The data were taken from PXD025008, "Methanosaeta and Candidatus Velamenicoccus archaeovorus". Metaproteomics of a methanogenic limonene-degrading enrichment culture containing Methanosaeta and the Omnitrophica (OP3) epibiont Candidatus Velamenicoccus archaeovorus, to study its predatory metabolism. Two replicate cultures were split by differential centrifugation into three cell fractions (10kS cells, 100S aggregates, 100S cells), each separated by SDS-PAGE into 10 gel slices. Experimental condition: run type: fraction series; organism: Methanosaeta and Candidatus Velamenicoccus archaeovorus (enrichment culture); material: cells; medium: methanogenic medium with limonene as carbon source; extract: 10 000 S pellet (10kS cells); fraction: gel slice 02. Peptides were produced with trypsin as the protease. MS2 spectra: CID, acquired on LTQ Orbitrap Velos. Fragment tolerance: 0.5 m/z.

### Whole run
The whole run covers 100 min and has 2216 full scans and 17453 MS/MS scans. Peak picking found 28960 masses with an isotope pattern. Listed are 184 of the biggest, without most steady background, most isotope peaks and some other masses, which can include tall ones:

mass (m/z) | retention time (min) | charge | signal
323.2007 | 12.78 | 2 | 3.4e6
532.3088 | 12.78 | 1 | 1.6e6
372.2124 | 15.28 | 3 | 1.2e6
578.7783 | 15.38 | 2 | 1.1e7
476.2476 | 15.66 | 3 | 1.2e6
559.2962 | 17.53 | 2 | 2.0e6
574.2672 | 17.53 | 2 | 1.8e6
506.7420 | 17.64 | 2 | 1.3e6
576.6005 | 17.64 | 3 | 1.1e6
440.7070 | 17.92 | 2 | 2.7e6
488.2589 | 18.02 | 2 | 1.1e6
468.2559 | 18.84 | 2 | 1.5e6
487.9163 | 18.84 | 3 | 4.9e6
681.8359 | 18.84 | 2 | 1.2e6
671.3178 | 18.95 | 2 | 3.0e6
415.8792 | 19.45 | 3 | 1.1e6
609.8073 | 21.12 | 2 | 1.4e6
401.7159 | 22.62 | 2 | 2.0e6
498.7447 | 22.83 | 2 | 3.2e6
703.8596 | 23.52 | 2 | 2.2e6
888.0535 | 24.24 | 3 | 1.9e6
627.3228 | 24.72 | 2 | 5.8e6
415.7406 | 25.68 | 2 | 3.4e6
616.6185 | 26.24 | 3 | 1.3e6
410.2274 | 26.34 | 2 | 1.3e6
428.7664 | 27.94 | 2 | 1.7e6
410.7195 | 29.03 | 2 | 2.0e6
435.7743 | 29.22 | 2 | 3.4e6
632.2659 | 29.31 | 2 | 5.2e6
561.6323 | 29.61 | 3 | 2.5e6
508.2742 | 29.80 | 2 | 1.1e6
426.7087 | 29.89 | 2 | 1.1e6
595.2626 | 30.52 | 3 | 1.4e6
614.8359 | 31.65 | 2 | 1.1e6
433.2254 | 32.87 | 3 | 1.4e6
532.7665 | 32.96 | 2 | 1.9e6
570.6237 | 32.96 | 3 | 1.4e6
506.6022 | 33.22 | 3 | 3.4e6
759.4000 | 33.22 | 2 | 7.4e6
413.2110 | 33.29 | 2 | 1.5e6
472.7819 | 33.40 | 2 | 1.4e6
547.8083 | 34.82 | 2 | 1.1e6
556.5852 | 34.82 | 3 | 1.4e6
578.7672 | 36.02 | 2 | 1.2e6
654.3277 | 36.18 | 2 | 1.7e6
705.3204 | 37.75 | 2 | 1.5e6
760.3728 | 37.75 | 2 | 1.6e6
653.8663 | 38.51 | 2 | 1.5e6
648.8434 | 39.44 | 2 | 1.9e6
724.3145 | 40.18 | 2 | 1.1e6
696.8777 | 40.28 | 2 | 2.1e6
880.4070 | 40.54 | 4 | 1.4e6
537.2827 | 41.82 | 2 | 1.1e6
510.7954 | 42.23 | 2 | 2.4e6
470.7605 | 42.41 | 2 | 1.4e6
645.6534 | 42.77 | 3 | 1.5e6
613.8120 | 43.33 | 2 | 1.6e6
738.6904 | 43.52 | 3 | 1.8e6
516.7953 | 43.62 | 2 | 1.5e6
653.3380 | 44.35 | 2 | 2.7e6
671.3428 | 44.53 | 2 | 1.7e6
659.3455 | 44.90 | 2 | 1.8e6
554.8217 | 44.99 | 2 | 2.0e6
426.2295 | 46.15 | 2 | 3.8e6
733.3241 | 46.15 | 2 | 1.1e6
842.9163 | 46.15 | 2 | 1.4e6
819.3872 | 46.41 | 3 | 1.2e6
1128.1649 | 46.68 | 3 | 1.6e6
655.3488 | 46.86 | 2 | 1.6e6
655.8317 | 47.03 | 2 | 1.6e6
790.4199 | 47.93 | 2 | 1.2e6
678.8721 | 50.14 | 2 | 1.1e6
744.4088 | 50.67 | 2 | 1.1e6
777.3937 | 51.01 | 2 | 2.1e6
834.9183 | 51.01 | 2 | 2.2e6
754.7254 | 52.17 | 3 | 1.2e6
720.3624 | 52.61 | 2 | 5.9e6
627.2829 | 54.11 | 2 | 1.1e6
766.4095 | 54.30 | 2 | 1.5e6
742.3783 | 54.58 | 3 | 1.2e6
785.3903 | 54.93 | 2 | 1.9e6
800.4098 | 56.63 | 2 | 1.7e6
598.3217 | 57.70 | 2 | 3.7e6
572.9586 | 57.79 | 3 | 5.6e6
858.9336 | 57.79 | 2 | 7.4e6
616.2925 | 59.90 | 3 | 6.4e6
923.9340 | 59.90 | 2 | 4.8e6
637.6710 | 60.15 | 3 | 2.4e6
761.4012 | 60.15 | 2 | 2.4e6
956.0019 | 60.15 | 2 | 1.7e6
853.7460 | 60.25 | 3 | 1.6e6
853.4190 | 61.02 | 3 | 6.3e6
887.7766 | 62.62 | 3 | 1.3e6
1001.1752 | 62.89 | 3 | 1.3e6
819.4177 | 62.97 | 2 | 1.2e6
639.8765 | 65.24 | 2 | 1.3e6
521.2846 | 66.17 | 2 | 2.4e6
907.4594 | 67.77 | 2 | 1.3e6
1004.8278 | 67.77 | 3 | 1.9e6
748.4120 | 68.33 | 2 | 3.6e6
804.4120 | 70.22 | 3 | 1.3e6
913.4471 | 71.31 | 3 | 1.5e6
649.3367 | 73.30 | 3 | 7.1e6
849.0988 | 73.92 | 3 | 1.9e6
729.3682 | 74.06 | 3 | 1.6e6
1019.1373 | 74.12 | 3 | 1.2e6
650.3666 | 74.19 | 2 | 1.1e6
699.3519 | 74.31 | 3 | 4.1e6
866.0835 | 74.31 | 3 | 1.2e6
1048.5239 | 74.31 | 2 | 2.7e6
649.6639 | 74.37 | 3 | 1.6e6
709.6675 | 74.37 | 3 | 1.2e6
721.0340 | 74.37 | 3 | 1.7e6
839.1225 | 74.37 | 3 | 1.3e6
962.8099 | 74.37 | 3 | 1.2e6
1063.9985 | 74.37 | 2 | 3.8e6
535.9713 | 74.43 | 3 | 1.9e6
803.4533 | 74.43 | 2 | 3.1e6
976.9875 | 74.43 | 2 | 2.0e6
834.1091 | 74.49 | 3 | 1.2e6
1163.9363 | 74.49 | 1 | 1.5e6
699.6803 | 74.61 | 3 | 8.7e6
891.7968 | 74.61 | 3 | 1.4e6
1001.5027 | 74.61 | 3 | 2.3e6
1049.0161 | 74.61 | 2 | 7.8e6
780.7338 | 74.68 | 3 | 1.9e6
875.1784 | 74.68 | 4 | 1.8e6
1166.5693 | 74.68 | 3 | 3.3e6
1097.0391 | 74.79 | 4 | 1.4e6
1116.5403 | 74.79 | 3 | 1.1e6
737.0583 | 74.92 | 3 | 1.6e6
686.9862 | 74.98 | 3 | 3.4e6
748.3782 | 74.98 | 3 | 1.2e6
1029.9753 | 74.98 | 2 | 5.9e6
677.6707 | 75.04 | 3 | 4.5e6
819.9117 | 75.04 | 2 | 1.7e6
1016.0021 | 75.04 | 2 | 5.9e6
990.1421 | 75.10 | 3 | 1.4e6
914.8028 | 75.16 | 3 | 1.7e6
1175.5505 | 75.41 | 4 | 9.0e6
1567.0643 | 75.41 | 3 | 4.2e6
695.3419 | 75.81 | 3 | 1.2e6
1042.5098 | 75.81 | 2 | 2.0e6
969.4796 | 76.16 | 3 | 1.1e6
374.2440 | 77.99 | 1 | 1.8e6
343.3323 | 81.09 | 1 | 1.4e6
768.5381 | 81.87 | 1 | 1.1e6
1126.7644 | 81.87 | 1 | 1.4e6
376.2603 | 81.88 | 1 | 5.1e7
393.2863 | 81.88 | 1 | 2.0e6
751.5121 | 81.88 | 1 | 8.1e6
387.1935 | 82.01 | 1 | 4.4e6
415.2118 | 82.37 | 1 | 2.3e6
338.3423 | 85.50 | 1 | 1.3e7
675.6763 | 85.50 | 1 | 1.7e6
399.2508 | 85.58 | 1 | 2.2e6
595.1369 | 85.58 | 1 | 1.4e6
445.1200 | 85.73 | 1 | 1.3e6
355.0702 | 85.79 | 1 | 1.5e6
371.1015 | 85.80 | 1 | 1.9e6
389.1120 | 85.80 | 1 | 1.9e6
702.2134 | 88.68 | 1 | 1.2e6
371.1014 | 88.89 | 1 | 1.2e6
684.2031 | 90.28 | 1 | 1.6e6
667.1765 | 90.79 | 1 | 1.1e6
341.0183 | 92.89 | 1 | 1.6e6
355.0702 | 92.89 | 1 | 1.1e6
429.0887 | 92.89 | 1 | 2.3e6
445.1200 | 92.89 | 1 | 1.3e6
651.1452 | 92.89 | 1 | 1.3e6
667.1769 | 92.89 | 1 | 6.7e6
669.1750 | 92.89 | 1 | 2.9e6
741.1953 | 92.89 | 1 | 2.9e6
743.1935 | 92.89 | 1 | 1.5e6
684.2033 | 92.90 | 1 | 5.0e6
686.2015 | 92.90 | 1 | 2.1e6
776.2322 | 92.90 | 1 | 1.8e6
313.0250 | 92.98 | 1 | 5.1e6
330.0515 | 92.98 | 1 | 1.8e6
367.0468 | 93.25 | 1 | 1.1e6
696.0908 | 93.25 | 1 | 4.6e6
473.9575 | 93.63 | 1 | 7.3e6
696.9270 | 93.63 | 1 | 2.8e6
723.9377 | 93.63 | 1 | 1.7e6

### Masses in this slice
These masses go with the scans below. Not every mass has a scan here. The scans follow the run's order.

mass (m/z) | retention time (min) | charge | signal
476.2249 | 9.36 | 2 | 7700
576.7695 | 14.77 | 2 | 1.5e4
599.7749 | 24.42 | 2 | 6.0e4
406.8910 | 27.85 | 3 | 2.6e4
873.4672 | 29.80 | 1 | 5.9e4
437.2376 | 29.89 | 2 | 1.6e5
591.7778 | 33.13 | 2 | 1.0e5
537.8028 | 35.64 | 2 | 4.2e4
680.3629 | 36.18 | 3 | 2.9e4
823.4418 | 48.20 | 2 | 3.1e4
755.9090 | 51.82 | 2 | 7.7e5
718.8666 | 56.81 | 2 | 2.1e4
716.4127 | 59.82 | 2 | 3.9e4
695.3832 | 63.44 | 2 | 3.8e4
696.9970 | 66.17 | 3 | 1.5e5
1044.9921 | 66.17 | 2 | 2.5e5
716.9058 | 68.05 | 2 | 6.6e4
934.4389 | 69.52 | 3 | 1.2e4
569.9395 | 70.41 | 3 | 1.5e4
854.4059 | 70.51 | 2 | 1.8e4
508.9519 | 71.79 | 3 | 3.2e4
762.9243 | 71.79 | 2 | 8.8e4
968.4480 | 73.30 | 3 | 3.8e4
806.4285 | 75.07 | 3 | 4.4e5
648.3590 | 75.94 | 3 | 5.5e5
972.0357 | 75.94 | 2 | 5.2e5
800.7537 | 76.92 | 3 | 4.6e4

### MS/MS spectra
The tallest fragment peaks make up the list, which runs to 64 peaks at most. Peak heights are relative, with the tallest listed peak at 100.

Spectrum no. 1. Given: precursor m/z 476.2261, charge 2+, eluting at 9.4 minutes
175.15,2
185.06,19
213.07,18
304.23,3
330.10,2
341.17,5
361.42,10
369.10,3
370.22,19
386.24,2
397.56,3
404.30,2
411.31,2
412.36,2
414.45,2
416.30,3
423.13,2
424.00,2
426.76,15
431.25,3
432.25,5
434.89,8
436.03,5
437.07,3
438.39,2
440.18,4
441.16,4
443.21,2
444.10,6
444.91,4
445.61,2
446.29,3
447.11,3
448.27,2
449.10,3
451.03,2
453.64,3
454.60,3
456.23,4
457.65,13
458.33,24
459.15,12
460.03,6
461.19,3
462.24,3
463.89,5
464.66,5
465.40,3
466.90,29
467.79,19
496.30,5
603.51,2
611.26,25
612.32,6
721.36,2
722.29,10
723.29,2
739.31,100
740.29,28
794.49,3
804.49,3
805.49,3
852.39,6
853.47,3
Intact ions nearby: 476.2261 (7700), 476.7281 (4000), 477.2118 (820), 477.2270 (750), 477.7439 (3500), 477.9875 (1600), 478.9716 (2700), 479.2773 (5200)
Annotated peaks: {"a2": 185.06, "b2": 213.07, "b3": 341.17, "y6++": 370.22, "y7++": 426.76, "b4": 456.23, "y4": 496.30, "y5": 611.26, "y5 M+1": 612.32, "y6-H2O": 721.36, "y6-NH3": 722.29, "y6-NH3 M+1": 723.29, "y6": 739.31, "y6 M+1": 740.29, "y7": 852.39, "y7 M+1": 853.47}
Peptide call: VLQDM[Oxidation]SDK
Reliability: 99%

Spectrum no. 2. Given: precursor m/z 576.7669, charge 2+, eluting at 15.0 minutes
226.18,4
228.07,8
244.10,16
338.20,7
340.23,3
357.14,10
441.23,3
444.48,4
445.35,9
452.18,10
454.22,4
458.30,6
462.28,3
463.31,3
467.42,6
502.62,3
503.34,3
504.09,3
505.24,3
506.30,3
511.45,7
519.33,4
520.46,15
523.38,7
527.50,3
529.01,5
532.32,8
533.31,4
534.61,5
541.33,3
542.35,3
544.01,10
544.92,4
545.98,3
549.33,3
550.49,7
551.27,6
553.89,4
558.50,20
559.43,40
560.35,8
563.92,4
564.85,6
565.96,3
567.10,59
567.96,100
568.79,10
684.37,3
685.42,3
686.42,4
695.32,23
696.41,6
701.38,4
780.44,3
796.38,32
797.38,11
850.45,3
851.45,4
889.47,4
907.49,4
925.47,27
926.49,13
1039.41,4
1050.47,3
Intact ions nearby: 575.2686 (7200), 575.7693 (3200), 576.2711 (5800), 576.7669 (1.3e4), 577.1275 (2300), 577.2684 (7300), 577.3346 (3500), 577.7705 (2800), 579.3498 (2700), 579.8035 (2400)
Annotated peaks: {"b2": 228.07, "y2": 338.20, "b3-NH3": 340.23, "b3": 357.14, "b4-NH3": 441.23, "y3": 452.18, "b4": 458.30, "y8++": 520.46, "y4-H2O": 549.33, "y4": 567.10, "parent-H2O++": 567.96, "b6-NH3": 684.37, "y5": 695.32, "y5 M+1": 696.41, "b6": 701.38, "y6": 796.38, "y7-H2O": 907.49, "y7": 925.47, "y7 M+1": 926.49, "y8": 1039.41}
Peptide call: LNETQDNYR
Reliability: 99%

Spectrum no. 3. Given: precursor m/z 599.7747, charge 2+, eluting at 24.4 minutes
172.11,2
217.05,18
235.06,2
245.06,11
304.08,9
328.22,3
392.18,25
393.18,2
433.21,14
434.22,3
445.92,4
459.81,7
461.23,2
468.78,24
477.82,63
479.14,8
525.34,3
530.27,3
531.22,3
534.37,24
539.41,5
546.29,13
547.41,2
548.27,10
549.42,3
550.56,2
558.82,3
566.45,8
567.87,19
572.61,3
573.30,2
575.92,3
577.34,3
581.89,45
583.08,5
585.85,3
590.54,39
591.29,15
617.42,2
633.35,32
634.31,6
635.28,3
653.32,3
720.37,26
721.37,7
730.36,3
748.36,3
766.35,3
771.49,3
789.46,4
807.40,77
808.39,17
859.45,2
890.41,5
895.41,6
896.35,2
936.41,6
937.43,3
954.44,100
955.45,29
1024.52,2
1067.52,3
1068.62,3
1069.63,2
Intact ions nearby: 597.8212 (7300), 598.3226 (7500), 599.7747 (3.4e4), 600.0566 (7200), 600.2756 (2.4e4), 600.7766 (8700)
Annotated peaks: {"a2": 217.05, "b2": 245.06, "y2": 304.08, "b3": 392.18, "b3 M+1": 393.18, "y3": 433.21, "y3 M+1": 434.22, "b4-H2O": 461.23, "y8-H2O++": 468.78, "y8++": 477.82, "b4": 479.14, "y9++": 534.37, "y4": 546.29, "y4 M+1": 547.41, "b5-H2O": 548.27, "b5-H2O M+1": 549.42, "parent-H2O++": 590.54, "y5": 633.35, "y5 M+1": 634.31, "b6": 653.32, "y6": 720.37, "y6 M+1": 721.37, "b7-H2O": 748.36, "b7": 766.35, "y7-H2O": 789.46, "y7": 807.40, "y7 M+1": 808.39, "b8": 895.41, "b8 M+1": 896.35, "y8-H2O": 936.41, "y8": 954.44, "y8 M+1": 955.45, "b9": 1024.52, "y9": 1067.52}
Peptide call: MIM[Oxidation]SSSLEER
Reliability: 99%

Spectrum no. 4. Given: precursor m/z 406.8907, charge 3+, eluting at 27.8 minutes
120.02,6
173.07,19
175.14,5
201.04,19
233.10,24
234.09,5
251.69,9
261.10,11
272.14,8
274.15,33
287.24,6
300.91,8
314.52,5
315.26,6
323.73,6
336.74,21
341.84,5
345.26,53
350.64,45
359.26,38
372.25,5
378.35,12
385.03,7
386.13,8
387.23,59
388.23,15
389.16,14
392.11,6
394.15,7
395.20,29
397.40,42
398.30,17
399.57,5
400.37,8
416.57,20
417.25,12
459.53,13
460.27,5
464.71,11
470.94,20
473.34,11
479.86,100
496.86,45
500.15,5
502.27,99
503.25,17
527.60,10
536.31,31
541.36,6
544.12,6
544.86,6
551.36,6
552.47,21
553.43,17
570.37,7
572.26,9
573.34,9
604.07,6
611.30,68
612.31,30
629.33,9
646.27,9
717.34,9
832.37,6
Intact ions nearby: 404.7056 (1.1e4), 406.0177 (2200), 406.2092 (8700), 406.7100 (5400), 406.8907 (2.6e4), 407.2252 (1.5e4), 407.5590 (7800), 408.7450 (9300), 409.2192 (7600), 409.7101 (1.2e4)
Annotated peaks: {"y1": 175.14, "a2": 233.10, "y4++": 251.69, "b2": 261.10, "y2": 274.15, "y5++": 287.24, "b5++": 323.73, "b6++": 359.26, "y3": 387.23, "y3 M+1": 388.23, "b7++": 416.57, "b3": 417.25, "y8-H2O++": 470.94, "b8++": 473.34, "y8++": 479.86, "y4": 502.27, "y4 M+1": 503.25, "y9++": 536.31, "b5": 646.27, "b6": 717.34, "b7": 832.37}
Peptide call: FIRDNADLVR
Reliability: 99%

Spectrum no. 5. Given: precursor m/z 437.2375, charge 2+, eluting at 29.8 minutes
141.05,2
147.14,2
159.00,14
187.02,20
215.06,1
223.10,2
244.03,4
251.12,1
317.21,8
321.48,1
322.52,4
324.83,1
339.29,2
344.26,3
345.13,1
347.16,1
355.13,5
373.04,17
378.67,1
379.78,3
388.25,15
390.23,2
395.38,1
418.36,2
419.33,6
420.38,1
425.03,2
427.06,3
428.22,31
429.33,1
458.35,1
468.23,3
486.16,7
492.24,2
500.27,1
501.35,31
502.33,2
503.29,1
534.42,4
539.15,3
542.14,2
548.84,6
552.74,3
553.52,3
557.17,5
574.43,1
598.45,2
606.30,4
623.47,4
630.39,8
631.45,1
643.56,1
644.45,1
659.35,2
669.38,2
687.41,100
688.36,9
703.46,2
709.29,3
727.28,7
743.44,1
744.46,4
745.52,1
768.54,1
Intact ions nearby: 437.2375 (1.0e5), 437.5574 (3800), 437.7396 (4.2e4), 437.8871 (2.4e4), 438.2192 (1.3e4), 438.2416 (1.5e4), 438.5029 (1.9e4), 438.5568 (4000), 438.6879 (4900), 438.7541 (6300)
Annotated peaks: {"a2": 159.00, "b2": 187.02, "b3": 244.03, "y3": 317.21, "y7++": 344.26, "b4-H2O": 355.13, "b4": 373.04, "y8++": 379.78, "y4": 388.25, "parent-H2O++": 428.22, "b5-H2O": 468.23, "b5": 486.16, "y5": 501.35, "y5 M+1": 502.33, "b6-H2O": 539.15, "b6": 557.17, "y6": 630.39, "y6 M+1": 631.45, "y7": 687.41, "y7 M+1": 688.36, "b8-H2O": 709.29, "b8": 727.28}
Peptide call: DAGEIAGLK
Reliability: 99%

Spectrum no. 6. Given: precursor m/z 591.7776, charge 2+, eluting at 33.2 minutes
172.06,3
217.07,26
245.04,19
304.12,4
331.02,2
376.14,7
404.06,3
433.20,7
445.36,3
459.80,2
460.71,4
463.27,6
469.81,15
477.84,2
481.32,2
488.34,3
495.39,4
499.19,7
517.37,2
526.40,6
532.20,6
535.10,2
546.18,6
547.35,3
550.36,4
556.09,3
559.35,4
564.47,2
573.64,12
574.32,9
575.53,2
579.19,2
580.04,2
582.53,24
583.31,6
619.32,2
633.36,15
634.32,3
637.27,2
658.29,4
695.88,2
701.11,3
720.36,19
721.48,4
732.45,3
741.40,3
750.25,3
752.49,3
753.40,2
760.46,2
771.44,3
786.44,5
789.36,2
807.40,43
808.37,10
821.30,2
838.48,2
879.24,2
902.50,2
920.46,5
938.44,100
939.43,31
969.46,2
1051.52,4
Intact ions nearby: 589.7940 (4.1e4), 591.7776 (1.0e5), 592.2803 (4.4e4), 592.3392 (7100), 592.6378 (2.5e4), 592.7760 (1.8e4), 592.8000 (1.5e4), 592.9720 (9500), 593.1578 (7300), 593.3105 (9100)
Against scan 3, this peptide measures about 15.99 Da lighter. Shared peaks include that scan's b2, y2, y3, y4, y5, y6 and y7. Moved by the same mass, divided by the ion's charge: that scan's b3 to 376.14, b4 to 463.27, b6 to 637.27, y8 to 938.44, y8++ to 469.81.
Annotated peaks: {"a2": 217.07, "b2": 245.04, "y2": 304.12, "b3": 376.14, "y3": 433.20, "b4": 463.27, "y8++": 469.81, "y9++": 526.40, "b5-H2O": 532.20, "y4": 546.18, "y4 M+1": 547.35, "b5": 550.36, "parent-H2O++": 582.53, "b6-H2O": 619.32, "y5": 633.36, "y5 M+1": 634.32, "b6": 637.27, "y6": 720.36, "y6 M+1": 721.48, "b7-H2O": 732.45, "y7-H2O": 789.36, "y7": 807.40, "y7 M+1": 808.37, "y8-H2O": 920.46, "y8": 938.44, "y8 M+1": 939.43, "y9": 1051.52}
Peptide call: MIMSSSLEER
Reliability: 99%

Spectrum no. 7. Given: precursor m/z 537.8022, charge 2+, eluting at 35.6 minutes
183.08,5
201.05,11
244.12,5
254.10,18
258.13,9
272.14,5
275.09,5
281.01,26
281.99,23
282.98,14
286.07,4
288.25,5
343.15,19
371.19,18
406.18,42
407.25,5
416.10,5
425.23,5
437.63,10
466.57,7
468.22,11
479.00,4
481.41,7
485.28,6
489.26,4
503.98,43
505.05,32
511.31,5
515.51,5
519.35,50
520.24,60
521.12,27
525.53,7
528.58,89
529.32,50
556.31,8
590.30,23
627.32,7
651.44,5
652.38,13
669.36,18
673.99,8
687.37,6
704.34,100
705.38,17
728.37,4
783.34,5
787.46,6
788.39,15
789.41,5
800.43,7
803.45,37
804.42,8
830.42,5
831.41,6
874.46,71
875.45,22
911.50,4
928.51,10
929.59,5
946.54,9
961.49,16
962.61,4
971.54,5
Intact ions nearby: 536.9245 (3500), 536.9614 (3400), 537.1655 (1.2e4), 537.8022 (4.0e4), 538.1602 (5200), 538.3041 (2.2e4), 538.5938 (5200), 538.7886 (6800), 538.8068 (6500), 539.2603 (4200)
Annotated peaks: {"b2-H2O": 183.08, "b2": 201.05, "a3": 244.12, "b3-H2O": 254.10, "y2-NH3": 258.13, "b3": 272.14, "y2": 275.09, "a4": 343.15, "b4": 371.19, "y3": 406.18, "y3 M+1": 407.25, "y8++": 437.63, "b5-NH3": 468.22, "y9++": 481.41, "b5": 485.28, "y4": 519.35, "parent-H2O++": 528.58, "b6": 556.31, "y5": 590.30, "b7-H2O": 651.44, "b7-NH3": 652.38, "b7": 669.36, "y6-NH3": 687.37, "y6": 704.34, "y6 M+1": 705.38, "b8-NH3": 783.34, "b8": 800.43, "y7": 803.45, "y7 M+1": 804.42, "y8": 874.46, "y8 M+1": 875.45, "b9-NH3": 911.50, "b9": 928.51, "b9 M+1": 929.59, "y9": 961.49, "y9 M+1": 962.61}
Peptide call: LSAVNAIMQK
Reliability: 99%

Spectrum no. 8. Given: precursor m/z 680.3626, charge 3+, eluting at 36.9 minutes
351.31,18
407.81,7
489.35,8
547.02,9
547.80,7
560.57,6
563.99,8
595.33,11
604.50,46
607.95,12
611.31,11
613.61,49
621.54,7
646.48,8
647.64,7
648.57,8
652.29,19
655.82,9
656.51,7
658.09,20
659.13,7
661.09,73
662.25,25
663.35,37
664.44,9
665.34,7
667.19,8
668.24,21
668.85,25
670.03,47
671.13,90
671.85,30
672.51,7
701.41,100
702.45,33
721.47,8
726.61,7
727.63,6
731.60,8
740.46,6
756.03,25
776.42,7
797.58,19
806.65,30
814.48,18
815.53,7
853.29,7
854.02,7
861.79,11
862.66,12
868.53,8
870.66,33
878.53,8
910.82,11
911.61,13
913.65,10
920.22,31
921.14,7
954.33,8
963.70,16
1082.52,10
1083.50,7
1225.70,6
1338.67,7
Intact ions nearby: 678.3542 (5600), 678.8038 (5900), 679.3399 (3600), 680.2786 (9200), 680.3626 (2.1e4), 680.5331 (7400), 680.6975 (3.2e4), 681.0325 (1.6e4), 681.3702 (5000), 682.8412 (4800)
Annotated peaks: {"y7++": 351.31, "y8++": 407.81, "y5": 489.35, "b12++": 563.99, "y6": 604.50, "b13++": 613.61, "b14-H2O++": 661.09, "b14++": 670.03, "y7": 701.41, "y7 M+1": 702.45, "y16++": 756.03, "y8-NH3 or y17-H2O++": 797.58, "y17++": 806.65, "y8": 814.48, "y8 M+1": 815.53, "y18++": 870.66, "b9 or b19++": 911.61, "y9": 913.65, "y19++": 920.22, "y20++": 963.70, "b13": 1225.70, "b14": 1338.67}
Peptide call: ISVQTGTSHGGTVLPDGTIAK
Reliability: 99%

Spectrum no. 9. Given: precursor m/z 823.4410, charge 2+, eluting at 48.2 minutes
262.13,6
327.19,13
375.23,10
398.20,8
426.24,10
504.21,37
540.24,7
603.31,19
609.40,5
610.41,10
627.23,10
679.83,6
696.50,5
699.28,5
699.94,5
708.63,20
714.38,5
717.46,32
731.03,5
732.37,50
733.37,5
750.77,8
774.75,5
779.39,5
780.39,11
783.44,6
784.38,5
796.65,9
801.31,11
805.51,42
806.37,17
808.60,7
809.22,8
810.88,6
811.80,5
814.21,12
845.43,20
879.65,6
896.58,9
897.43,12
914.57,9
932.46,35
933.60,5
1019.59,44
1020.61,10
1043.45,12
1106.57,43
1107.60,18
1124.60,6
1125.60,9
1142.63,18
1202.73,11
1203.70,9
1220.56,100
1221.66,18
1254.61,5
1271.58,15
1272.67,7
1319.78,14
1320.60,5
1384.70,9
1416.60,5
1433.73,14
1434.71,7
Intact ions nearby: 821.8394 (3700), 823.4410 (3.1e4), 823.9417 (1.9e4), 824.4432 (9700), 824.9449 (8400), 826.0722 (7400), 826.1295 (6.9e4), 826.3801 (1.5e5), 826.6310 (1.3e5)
Annotated peaks: {"y2": 262.13, "b3": 327.19, "y3": 375.23, "a4": 398.20, "b4": 426.24, "y4": 504.21, "b5": 540.24, "y5": 603.31, "b6-H2O": 609.40, "b6-NH3": 610.41, "b6": 627.23, "y13++": 717.46, "y6": 732.37, "y6 M+1": 733.37, "b8-H2O": 783.44, "b8": 801.31, "parent-H2O++": 814.21, "y7": 845.43, "b9-NH3": 897.43, "b9": 914.57, "y8": 932.46, "y8 M+1": 933.60, "y9": 1019.59, "y9 M+1": 1020.61, "b10": 1043.45, "y10": 1106.57, "y10 M+1": 1107.60, "b11-H2O": 1124.60, "b11-NH3": 1125.60, "b11": 1142.63, "y11": 1220.56, "y11 M+1": 1221.66, "b12-NH3": 1254.61, "b12": 1271.58, "b12 M+1": 1272.67, "y12": 1319.78, "y12 M+1": 1320.60, "b13": 1384.70, "y13-NH3": 1416.60, "y13": 1433.73, "y13 M+1": 1434.71}
Peptide call: VINVNSSSIEVEISR
Reliability: 99%

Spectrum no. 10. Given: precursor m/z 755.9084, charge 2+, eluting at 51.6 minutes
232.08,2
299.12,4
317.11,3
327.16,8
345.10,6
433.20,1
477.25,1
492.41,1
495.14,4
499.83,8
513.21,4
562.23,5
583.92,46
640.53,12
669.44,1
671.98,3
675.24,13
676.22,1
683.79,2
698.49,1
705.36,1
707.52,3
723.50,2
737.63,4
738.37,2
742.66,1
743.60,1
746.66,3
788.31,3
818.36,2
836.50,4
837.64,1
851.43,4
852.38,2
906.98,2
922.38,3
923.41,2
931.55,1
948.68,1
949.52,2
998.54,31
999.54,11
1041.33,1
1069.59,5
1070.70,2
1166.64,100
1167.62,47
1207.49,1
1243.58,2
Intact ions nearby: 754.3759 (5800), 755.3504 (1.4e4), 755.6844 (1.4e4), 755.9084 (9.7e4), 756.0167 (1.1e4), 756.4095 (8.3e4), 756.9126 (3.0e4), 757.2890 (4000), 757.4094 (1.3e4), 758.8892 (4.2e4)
Annotated peaks: {"a4": 317.11, "b4-H2O": 327.16, "b4": 345.10, "y3": 433.20, "b6-H2O": 495.14, "y8++": 499.83, "b6": 513.21, "y4": 562.23, "y10++": 583.92, "y11++": 640.53, "y5": 675.24, "y5 M+1": 676.22, "y6": 788.31, "b9-H2O": 818.36, "b9": 836.50, "b9 M+1": 837.64, "b10-H2O": 931.55, "b10": 949.52, "y8": 998.54, "y8 M+1": 999.54, "y9": 1069.59, "y9 M+1": 1070.70, "y10": 1166.64, "y10 M+1": 1167.62}
Peptide call: SGSLPAPLIIEEER
Reliability: 99%

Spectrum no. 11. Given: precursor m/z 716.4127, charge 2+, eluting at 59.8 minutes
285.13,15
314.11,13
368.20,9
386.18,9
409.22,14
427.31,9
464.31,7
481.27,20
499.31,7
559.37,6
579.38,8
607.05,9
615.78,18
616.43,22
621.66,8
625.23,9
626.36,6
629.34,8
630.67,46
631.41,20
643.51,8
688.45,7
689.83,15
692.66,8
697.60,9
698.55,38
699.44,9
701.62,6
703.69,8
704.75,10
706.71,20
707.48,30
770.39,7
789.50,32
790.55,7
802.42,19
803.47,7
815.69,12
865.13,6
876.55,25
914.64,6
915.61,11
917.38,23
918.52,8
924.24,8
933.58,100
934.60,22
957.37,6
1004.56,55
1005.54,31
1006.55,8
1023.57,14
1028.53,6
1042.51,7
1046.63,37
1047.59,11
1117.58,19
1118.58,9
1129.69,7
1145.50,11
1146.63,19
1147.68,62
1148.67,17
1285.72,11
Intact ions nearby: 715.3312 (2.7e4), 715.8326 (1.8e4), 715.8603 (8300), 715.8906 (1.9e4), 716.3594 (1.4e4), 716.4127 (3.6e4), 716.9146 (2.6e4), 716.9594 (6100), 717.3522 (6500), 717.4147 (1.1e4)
Annotated peaks: {"b3": 285.13, "b4-H2O": 368.20, "b4": 386.18, "y3": 409.22, "b5-H2O": 481.27, "b5": 499.31, "y5": 579.38, "y12++": 630.67, "parent-H2O++": 707.48, "y7": 789.50, "y7 M+1": 790.55, "y8": 876.55, "y9": 933.58, "y9 M+1": 934.60, "b11": 1023.57, "y10-H2O": 1028.53, "y10": 1046.63, "y10 M+1": 1047.59, "y11-H2O": 1129.69, "y11": 1147.68, "y11 M+1": 1148.67, "b13": 1285.72}
Peptide call: NGLTLGSPIGLYVK
Reliability: 99%

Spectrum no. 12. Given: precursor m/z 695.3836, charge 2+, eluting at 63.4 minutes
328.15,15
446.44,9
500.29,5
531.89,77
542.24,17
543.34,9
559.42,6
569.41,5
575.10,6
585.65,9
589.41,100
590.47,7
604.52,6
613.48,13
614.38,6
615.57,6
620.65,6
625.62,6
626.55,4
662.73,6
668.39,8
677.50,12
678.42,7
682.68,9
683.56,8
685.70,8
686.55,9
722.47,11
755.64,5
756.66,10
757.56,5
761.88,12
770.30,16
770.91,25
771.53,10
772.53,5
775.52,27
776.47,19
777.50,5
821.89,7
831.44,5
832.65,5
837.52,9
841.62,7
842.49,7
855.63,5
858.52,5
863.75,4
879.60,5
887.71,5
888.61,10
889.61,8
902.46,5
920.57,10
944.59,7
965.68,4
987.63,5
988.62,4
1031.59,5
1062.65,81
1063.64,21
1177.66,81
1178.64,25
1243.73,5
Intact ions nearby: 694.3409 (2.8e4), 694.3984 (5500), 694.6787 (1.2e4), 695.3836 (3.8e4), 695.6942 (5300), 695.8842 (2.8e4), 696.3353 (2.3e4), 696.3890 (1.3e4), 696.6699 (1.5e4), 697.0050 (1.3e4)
Annotated peaks: {"b3": 328.15, "y4": 446.44, "y9++": 531.89, "y5": 559.42, "y10++": 589.41, "b6": 668.39, "parent-H2O++": 686.55, "y6": 722.47, "b7": 831.44, "y7": 837.52, "b8": 944.59, "y8": 965.68, "b9": 1031.59, "y9": 1062.65, "y9 M+1": 1063.64, "y10": 1177.66, "y10 M+1": 1178.64, "b11": 1243.73}
Peptide call: LVDPQDYLSVIK
Reliability: 99%

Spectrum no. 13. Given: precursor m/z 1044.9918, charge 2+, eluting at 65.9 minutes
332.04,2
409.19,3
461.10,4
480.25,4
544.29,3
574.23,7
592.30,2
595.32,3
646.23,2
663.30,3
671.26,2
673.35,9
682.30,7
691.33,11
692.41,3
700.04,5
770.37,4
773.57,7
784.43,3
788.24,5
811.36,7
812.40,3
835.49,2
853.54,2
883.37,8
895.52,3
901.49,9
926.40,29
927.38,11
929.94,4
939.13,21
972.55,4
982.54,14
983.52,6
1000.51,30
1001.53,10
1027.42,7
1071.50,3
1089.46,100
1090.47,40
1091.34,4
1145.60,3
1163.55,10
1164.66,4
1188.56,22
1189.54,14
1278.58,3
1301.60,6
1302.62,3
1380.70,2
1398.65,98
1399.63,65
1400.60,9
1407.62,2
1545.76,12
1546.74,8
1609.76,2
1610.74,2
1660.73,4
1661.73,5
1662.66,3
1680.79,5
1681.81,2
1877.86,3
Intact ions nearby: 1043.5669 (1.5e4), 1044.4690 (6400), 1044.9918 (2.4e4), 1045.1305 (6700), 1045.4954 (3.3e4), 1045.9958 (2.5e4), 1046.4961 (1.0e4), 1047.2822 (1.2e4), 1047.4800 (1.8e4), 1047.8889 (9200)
Annotated peaks: {"y3": 409.19, "y4": 480.25, "b5": 544.29, "y5": 595.32, "a6": 663.30, "b6-H2O": 673.35, "y6": 682.30, "b6": 691.33, "b6 M+1": 692.41, "y12++": 700.04, "b7-H2O": 770.37, "y13++": 773.57, "b7": 788.24, "y7": 811.36, "y7 M+1": 812.40, "b8-H2O": 883.37, "y15++": 895.52, "b8": 901.49, "y8": 926.40, "y8 M+1": 927.38, "y16-H2O++": 929.94, "y16++": 939.13, "a9": 972.55, "b9-H2O": 982.54, "b9": 1000.51, "b9 M+1": 1001.53, "y9-H2O": 1071.50, "y9": 1089.46, "y9 M+1": 1090.47, "b10-H2O": 1145.60, "b10": 1163.55, "b10 M+1": 1164.66, "y10": 1188.56, "y10 M+1": 1189.54, "b11": 1278.58, "y11": 1301.60, "y11 M+1": 1302.62, "y12-H2O": 1380.70, "y12": 1398.65, "y12 M+1": 1399.63, "b12": 1407.62, "y13": 1545.76, "y13 M+1": 1546.74, "b14": 1609.76, "b14 M+1": 1610.74, "y14": 1660.73, "y14 M+1": 1661.73, "b15": 1680.79, "b15 M+1": 1681.81}
Peptide call: IVSEDFPLVYDESDASFR
Reliability: 99%

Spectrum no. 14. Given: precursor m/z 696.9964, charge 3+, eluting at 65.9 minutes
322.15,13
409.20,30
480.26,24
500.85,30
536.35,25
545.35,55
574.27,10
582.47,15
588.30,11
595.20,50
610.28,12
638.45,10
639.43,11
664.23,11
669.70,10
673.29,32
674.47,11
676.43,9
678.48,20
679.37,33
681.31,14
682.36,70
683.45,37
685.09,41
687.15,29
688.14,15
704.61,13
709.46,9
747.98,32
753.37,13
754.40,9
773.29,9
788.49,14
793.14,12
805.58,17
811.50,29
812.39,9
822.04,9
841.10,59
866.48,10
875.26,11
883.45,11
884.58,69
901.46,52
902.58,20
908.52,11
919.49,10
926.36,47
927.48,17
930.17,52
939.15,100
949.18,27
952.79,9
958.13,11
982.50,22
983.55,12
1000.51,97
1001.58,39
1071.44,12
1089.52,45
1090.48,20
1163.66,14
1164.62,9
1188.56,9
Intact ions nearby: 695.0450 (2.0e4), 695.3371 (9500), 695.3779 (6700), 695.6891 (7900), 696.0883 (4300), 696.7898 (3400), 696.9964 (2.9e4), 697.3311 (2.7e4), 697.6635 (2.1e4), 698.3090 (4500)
Same neutral mass as scan 13, in a different charge state and at about the same time. Recurring here: scan 13's y5, y6, y7, y8, y9, y10, y13++ and y16++.
Annotated peaks: {"y2": 322.15, "y3": 409.20, "y4": 480.26, "b9++": 500.85, "y9-H2O++": 536.35, "y9++": 545.35, "b10++": 582.47, "y5": 595.20, "b6-H2O": 673.29, "b6-H2O M+1": 674.47, "y6": 682.36, "y6 M+1": 683.45, "b12++": 704.61, "b13++": 747.98, "y13++": 773.29, "b7": 788.49, "b14++": 805.58, "y7": 811.50, "y7 M+1": 812.39, "y14-H2O++": 822.04, "b15++": 841.10, "b8-H2O": 883.45, "b16++": 884.58, "b8": 901.46, "b8 M+1": 902.58, "y8": 926.36, "y8 M+1": 927.48, "y16++": 939.15, "b17++": 958.13, "b9-H2O": 982.50, "b9-H2O M+1": 983.55, "b9": 1000.51, "b9 M+1": 1001.58, "y9-H2O": 1071.44, "y9": 1089.52, "y9 M+1": 1090.48, "b10": 1163.66, "b10 M+1": 1164.62, "y10": 1188.56}
Peptide call: IVSEDFPLVYDESDASFR
Reliability: 99%

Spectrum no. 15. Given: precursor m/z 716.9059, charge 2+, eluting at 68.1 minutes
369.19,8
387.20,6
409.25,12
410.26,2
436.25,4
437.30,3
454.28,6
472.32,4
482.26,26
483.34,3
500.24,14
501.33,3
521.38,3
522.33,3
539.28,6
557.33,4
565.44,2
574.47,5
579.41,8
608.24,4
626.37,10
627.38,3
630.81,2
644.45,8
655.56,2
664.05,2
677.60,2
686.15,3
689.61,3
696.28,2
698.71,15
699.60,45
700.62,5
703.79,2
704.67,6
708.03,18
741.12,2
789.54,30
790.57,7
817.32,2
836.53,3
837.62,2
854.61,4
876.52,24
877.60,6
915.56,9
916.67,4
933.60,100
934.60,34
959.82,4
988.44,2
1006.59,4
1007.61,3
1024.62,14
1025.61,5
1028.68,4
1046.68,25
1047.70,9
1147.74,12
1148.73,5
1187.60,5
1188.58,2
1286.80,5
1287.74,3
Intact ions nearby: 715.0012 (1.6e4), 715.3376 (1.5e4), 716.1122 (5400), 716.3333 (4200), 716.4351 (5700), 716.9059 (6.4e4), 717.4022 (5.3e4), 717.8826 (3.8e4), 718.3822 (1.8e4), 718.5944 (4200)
Relative to scan 11, this peptide measures about 0.99 Da heavier. Shared peaks include that scan's y3, y5, y7, y8, y9, y10 and y11.
Annotated peaks: {"b4-H2O": 369.19, "b4": 387.20, "y3": 409.25, "y3 M+1": 410.26, "a5": 472.32, "b5-H2O": 482.26, "b5": 500.24, "b5 M+1": 501.33, "y4": 522.33, "b6-H2O": 539.28, "b6": 557.33, "y11++": 574.47, "y5": 579.41, "b7-H2O": 626.37, "b7": 644.45, "parent-H2O++": 708.03, "y7": 789.54, "y7 M+1": 790.57, "b9-H2O": 836.53, "b9": 854.61, "y8": 876.52, "y8 M+1": 877.60, "y9-H2O": 915.56, "y9-H2O M+1": 916.67, "y9": 933.60, "y9 M+1": 934.60, "b11-H2O": 1006.59, "b11": 1024.62, "b11 M+1": 1025.61, "y10-H2O": 1028.68, "y10": 1046.68, "y10 M+1": 1047.70, "y11": 1147.74, "y11 M+1": 1148.73, "b12": 1187.60, "b12 M+1": 1188.58, "b13": 1286.80, "b13 M+1": 1287.74}
Peptide call: N[Deamidated]GLTLGSPIGLYVK
Reliability: 98%

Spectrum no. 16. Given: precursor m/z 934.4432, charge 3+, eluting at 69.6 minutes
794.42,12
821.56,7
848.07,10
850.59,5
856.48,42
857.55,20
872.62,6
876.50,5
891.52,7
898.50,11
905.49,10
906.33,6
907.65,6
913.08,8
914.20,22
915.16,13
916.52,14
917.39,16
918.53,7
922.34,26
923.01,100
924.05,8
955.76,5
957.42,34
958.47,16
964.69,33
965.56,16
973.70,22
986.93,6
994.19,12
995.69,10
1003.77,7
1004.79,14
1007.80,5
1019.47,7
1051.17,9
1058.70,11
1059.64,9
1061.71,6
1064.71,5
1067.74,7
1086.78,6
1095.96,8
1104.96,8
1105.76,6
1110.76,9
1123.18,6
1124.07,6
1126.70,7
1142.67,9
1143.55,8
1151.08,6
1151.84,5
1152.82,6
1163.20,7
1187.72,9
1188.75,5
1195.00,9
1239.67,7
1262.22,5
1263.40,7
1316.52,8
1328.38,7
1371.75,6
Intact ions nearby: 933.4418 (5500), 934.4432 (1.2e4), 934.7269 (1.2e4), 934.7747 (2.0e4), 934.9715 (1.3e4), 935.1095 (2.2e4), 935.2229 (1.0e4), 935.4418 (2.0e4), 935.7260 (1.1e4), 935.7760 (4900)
Annotated peaks: {"b7": 794.42, "y8": 856.48, "y8 M+1": 857.55, "b16-H2O++ or y17-H2O++": 914.20, "y17++ or b16++": 923.01, "y9 or b8": 957.42, "b17-H2O++": 964.69, "b17++": 973.70, "y18++": 1004.79, "y10": 1058.70, "y10 M+1": 1059.64, "b10": 1142.67, "y11": 1187.72, "y11 M+1": 1188.75, "y12": 1316.52}
Peptide call: LEMGYSLYGQDIDEETTPLEAGLEK
Reliability: 90%

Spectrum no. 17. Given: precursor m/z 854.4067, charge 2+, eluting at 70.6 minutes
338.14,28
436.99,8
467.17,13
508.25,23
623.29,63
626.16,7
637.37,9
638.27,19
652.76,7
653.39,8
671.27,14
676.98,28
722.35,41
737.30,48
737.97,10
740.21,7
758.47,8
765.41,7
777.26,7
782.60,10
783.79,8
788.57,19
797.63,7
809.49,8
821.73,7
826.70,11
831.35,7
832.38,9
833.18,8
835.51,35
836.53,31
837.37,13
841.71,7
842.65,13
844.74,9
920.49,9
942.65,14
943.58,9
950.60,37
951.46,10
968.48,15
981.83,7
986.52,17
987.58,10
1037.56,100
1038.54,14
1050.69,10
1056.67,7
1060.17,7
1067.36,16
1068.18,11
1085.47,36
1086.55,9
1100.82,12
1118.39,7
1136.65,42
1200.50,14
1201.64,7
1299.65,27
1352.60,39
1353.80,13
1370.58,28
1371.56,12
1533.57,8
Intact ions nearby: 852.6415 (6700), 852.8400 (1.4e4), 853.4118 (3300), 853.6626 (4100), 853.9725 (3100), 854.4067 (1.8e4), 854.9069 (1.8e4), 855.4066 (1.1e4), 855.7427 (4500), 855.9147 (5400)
Annotated peaks: {"y2": 338.14, "y4": 508.25, "y5": 623.29, "b5-H2O": 653.39, "b5": 671.27, "y6": 722.35, "y12++": 737.30, "b6-H2O": 740.21, "b6": 758.47, "y7": 835.51, "y8": 950.60, "y8 M+1": 951.46, "b8-H2O": 968.48, "b8": 986.52, "b8 M+1": 987.58, "y9": 1037.56, "y9 M+1": 1038.54, "b9": 1085.47, "b9 M+1": 1086.55, "y10": 1136.65, "b10": 1200.50, "b10 M+1": 1201.64, "y11": 1299.65, "b12-H2O": 1352.60, "b12": 1370.58, "b12 M+1": 1371.56, "b13": 1533.57}
Peptide call: SFC[Propionamide]YVSDLVDGIYR
Reliability: 99%

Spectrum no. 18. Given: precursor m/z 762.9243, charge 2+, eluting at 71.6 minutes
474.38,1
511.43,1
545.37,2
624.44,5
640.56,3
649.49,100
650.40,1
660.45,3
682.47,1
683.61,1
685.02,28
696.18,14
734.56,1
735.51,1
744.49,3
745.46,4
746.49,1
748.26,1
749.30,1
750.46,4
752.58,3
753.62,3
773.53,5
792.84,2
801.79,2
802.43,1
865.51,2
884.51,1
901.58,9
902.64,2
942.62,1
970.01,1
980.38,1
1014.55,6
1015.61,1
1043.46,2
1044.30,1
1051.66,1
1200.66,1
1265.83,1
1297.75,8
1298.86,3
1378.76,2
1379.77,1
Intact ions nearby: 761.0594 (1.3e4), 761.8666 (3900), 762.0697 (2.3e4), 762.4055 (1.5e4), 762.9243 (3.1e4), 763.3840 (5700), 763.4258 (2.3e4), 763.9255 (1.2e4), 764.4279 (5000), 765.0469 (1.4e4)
Annotated peaks: {"y4": 474.38, "y5": 545.37, "b6": 624.44, "y11-H2O++": 640.56, "y11++": 649.49, "y6": 660.45, "y12++": 685.02, "b7": 752.58, "y7": 773.53, "b8": 865.51, "y8": 901.58, "y8 M+1": 902.64, "y9": 1014.55, "y9 M+1": 1015.61, "b10": 1051.66, "y11": 1297.75, "y11 M+1": 1298.86, "b13": 1378.76, "b13 M+1": 1379.77}
Peptide call: GVAPWLQLDADVLK
Reliability: 99%

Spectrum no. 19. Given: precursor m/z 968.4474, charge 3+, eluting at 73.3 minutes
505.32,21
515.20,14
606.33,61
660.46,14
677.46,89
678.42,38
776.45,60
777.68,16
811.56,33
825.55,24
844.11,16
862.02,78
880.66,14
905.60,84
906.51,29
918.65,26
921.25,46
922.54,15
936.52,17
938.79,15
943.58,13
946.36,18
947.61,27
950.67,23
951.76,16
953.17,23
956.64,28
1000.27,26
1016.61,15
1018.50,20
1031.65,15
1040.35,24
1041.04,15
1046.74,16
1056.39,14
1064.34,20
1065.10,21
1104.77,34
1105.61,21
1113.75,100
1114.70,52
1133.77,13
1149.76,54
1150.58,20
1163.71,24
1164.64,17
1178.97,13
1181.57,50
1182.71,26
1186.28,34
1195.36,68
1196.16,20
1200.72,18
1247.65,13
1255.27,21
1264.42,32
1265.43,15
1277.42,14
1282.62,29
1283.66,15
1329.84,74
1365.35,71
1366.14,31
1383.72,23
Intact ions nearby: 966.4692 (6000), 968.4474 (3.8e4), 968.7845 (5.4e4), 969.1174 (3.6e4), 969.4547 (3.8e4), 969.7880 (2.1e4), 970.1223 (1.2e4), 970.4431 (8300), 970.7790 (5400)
Annotated peaks: {"y4": 505.32, "b5": 515.20, "y5": 606.33, "y6": 677.46, "y7": 776.45, "y15++": 811.56, "b7": 825.55, "y16++": 862.02, "y8": 905.60, "y8 M+1": 906.51, "y17++": 918.65, "b17++": 943.58, "b18++": 1000.27, "y9": 1018.50, "y19++": 1040.35, "y20++": 1113.75, "b21++": 1149.76, "b10": 1181.57, "b10 M+1": 1182.71, "y21++": 1195.36, "y11": 1247.65, "b23-H2O++": 1255.27, "b23++": 1264.42, "b11": 1282.62, "b11 M+1": 1283.66, "b24++": 1329.84, "b25++": 1365.35, "b12": 1383.72}
Peptide call: ASENLYFQDITTGSENDIEVATQMAR
Reliability: 99%

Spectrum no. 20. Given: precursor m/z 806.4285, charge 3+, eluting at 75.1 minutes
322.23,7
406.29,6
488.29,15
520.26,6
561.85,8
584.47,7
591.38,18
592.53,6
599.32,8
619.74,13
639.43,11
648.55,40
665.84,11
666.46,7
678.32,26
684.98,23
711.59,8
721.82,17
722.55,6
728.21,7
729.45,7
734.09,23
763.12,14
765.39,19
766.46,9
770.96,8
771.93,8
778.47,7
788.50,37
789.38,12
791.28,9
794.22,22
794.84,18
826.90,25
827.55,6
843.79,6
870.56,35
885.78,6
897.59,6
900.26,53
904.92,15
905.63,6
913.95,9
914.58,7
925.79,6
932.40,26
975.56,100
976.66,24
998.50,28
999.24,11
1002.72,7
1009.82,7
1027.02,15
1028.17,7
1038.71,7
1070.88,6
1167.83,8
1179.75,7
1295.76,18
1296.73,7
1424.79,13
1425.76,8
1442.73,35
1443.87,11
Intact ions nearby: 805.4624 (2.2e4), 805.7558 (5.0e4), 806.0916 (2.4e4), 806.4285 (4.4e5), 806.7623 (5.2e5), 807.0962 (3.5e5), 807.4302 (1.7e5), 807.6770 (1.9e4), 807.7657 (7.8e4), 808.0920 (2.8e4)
Annotated peaks: {"y2": 322.23, "y9++": 488.29, "y10++": 561.85, "y5": 591.38, "y5 M+1": 592.53, "b12++": 619.74, "b13-H2O++": 639.43, "b13++": 648.55, "y6": 678.32, "b7": 711.59, "b14++": 721.82, "y7": 765.39, "y7 M+1": 766.46, "b16++": 826.90, "b17++": 870.56, "a9": 897.59, "b18++": 913.95, "y18++": 932.40, "y9": 975.56, "y9 M+1": 976.66, "b10": 1038.71, "b11": 1167.83, "y11": 1179.75, "b13": 1295.76, "b13 M+1": 1296.73, "b14-H2O": 1424.79, "b14-H2O M+1": 1425.76, "b14": 1442.73, "b14 M+1": 1443.87}
Peptide call: QLVTLGVDVIEAGFPISSPGDFR
Reliability: 99%

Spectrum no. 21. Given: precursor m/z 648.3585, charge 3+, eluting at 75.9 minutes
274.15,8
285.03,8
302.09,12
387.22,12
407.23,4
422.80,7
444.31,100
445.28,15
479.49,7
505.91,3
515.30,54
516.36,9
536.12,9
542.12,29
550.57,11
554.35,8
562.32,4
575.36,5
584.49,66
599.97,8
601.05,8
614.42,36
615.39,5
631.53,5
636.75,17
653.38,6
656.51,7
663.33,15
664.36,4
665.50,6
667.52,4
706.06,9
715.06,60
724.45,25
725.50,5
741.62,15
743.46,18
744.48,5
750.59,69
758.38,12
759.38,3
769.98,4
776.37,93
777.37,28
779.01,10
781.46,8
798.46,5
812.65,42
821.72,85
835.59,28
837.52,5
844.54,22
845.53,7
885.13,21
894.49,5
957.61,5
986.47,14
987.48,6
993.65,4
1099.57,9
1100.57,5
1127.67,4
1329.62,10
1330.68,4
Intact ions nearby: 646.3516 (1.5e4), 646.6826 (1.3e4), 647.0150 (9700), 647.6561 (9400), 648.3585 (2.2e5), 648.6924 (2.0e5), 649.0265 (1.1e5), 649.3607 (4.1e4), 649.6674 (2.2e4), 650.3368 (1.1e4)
Annotated peaks: {"y2": 274.15, "b2": 302.09, "y3": 387.22, "y8++": 422.80, "y4": 444.31, "y4 M+1": 445.28, "y9++": 479.49, "y5": 515.30, "y5 M+1": 516.36, "y10++": 536.12, "b9++": 550.57, "b4": 562.32, "y11-H2O++": 575.36, "y11++": 584.49, "y6": 614.42, "y6 M+1": 615.39, "b11-H2O++": 656.51, "b5": 663.33, "b5 M+1": 664.36, "b11++": 665.50, "b12-H2O++": 706.06, "b12++": 715.06, "b13-H2O++": 741.62, "y7": 743.46, "y7 M+1": 744.48, "b13++": 750.59, "b6-H2O": 758.38, "b6-H2O M+1": 759.38, "b14-H2O++": 769.98, "b6": 776.37, "b6 M+1": 777.37, "b14++": 779.01, "y15-H2O++": 812.65, "y15++": 821.72, "b15++": 835.59, "y8": 844.54, "y8 M+1": 845.53, "b16++": 885.13, "y9": 957.61, "b8": 986.47, "b8 M+1": 987.48, "b9": 1099.57, "b9 M+1": 1100.57, "b11": 1329.62, "b11 M+1": 1330.68}
Peptide call: WDPYTLPILTEVAGIVR
Reliability: 99%

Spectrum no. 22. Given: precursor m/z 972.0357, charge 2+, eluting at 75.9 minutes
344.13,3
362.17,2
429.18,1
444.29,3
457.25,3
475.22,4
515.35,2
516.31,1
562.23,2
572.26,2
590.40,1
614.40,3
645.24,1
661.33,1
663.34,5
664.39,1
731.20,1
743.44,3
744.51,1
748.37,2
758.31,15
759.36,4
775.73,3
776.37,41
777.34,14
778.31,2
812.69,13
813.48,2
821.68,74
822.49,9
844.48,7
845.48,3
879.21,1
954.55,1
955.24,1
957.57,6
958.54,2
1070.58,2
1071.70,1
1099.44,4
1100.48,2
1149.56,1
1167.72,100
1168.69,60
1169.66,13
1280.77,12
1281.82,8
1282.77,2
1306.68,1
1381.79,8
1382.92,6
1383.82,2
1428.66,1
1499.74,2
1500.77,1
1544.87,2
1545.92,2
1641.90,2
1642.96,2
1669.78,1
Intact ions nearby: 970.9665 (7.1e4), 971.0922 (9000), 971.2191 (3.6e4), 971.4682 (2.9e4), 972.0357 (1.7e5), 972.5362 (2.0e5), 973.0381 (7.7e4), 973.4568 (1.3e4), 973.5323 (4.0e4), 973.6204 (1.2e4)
Same neutral mass as scan 21, in a different charge state and at about the same time. The peaks in common include scan 21's b9, y4, y5, y6, y7, y8, y9 and y15++.
Annotated peaks: {"y4": 444.29, "y5": 515.35, "b4": 562.23, "y6": 614.40, "b5": 663.34, "b5 M+1": 664.39, "y7": 743.44, "y7 M+1": 744.51, "b6-H2O": 758.31, "b6": 776.37, "b6 M+1": 777.34, "y15-H2O++": 812.69, "y15++": 821.68, "y8": 844.48, "y9": 957.57, "b9": 1099.44, "b9 M+1": 1100.48, "y11": 1167.72, "y11 M+1": 1168.69, "y12": 1280.77, "y12 M+1": 1281.82, "y13": 1381.79, "y13 M+1": 1382.92, "b13": 1499.74, "b13 M+1": 1500.77}
Peptide call: WDPYTLPILTEVAGIVR
Reliability: 99%

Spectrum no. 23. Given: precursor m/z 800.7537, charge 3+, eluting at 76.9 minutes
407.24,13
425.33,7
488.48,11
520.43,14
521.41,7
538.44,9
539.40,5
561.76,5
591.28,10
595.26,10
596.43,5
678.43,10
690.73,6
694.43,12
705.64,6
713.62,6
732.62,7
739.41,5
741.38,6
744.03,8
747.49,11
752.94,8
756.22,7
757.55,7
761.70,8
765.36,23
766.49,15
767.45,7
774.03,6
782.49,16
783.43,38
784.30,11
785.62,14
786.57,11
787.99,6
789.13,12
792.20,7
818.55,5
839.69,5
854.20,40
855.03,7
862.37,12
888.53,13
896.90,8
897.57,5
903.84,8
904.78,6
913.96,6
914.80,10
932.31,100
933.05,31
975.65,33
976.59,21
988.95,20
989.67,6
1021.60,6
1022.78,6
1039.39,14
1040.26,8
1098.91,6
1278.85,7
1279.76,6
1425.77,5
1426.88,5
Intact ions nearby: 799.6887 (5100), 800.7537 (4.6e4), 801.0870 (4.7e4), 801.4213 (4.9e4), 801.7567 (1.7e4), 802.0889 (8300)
Relative to scan 20, this peptide measures about 17.02 Da lighter. The peaks in common include scan 20's y5, y6, y7, y9, y9++, y10++ and y18++. Moved by the same mass, divided by the ion's charge: scan 20's b7 to 694.43, b10 to 1021.60, b13 to 1278.85, b14 to 1425.77, b14++ to 713.62.
Annotated peaks: {"b4-H2O": 407.24, "b4": 425.33, "y9++": 488.48, "b5": 538.44, "y10++": 561.76, "y5": 591.28, "b6": 595.26, "b6 M+1": 596.43, "y6": 678.43, "b7": 694.43, "b14++": 713.62, "b15-H2O++": 752.94, "y7": 765.36, "b16++": 818.55, "y16++": 854.20, "b17++": 862.37, "y17++": 903.84, "y18++": 932.31, "y9": 975.65, "y9 M+1": 976.59, "y19++": 988.95, "b10": 1021.60, "y20++": 1039.39, "b13": 1278.85, "b13 M+1": 1279.76, "b14": 1425.77, "b14 M+1": 1426.88}
Peptide call: [Gln->pyro-Glu]-QLVTLGVDVIEAGFPISSPGDFR
Reliability: 99%

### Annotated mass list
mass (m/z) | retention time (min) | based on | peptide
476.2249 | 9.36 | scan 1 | VLQDM[Oxidation]SDK
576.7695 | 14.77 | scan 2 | LNETQDNYR
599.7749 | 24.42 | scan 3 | MIM[Oxidation]SSSLEER
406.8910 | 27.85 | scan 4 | FIRDNADLVR
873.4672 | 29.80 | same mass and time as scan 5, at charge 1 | DAGEIAGLK
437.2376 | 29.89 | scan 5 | DAGEIAGLK
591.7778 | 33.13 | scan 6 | MIMSSSLEER
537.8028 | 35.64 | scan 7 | LSAVNAIMQK
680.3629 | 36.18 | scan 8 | ISVQTGTSHGGTVLPDGTIAK
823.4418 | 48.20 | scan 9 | VINVNSSSIEVEISR
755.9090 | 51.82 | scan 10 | SGSLPAPLIIEEER
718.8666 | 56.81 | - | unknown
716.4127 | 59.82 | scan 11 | NGLTLGSPIGLYVK
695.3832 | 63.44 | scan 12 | LVDPQDYLSVIK
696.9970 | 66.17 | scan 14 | IVSEDFPLVYDESDASFR
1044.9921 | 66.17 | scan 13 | IVSEDFPLVYDESDASFR
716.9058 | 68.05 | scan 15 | N[Deamidated]GLTLGSPIGLYVK
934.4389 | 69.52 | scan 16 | LEMGYSLYGQDIDEETTPLEAGLEK
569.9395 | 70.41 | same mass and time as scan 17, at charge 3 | SFC[Propionamide]YVSDLVDGIYR
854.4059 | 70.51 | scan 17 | SFC[Propionamide]YVSDLVDGIYR
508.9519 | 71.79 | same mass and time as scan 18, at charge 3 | GVAPWLQLDADVLK
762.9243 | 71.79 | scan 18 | GVAPWLQLDADVLK
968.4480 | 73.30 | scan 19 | ASENLYFQDITTGSENDIEVATQMAR
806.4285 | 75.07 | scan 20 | QLVTLGVDVIEAGFPISSPGDFR
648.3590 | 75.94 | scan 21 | WDPYTLPILTEVAGIVR
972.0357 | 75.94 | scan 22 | WDPYTLPILTEVAGIVR
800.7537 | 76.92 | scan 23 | [Gln->pyro-Glu]-QLVTLGVDVIEAGFPISSPGDFR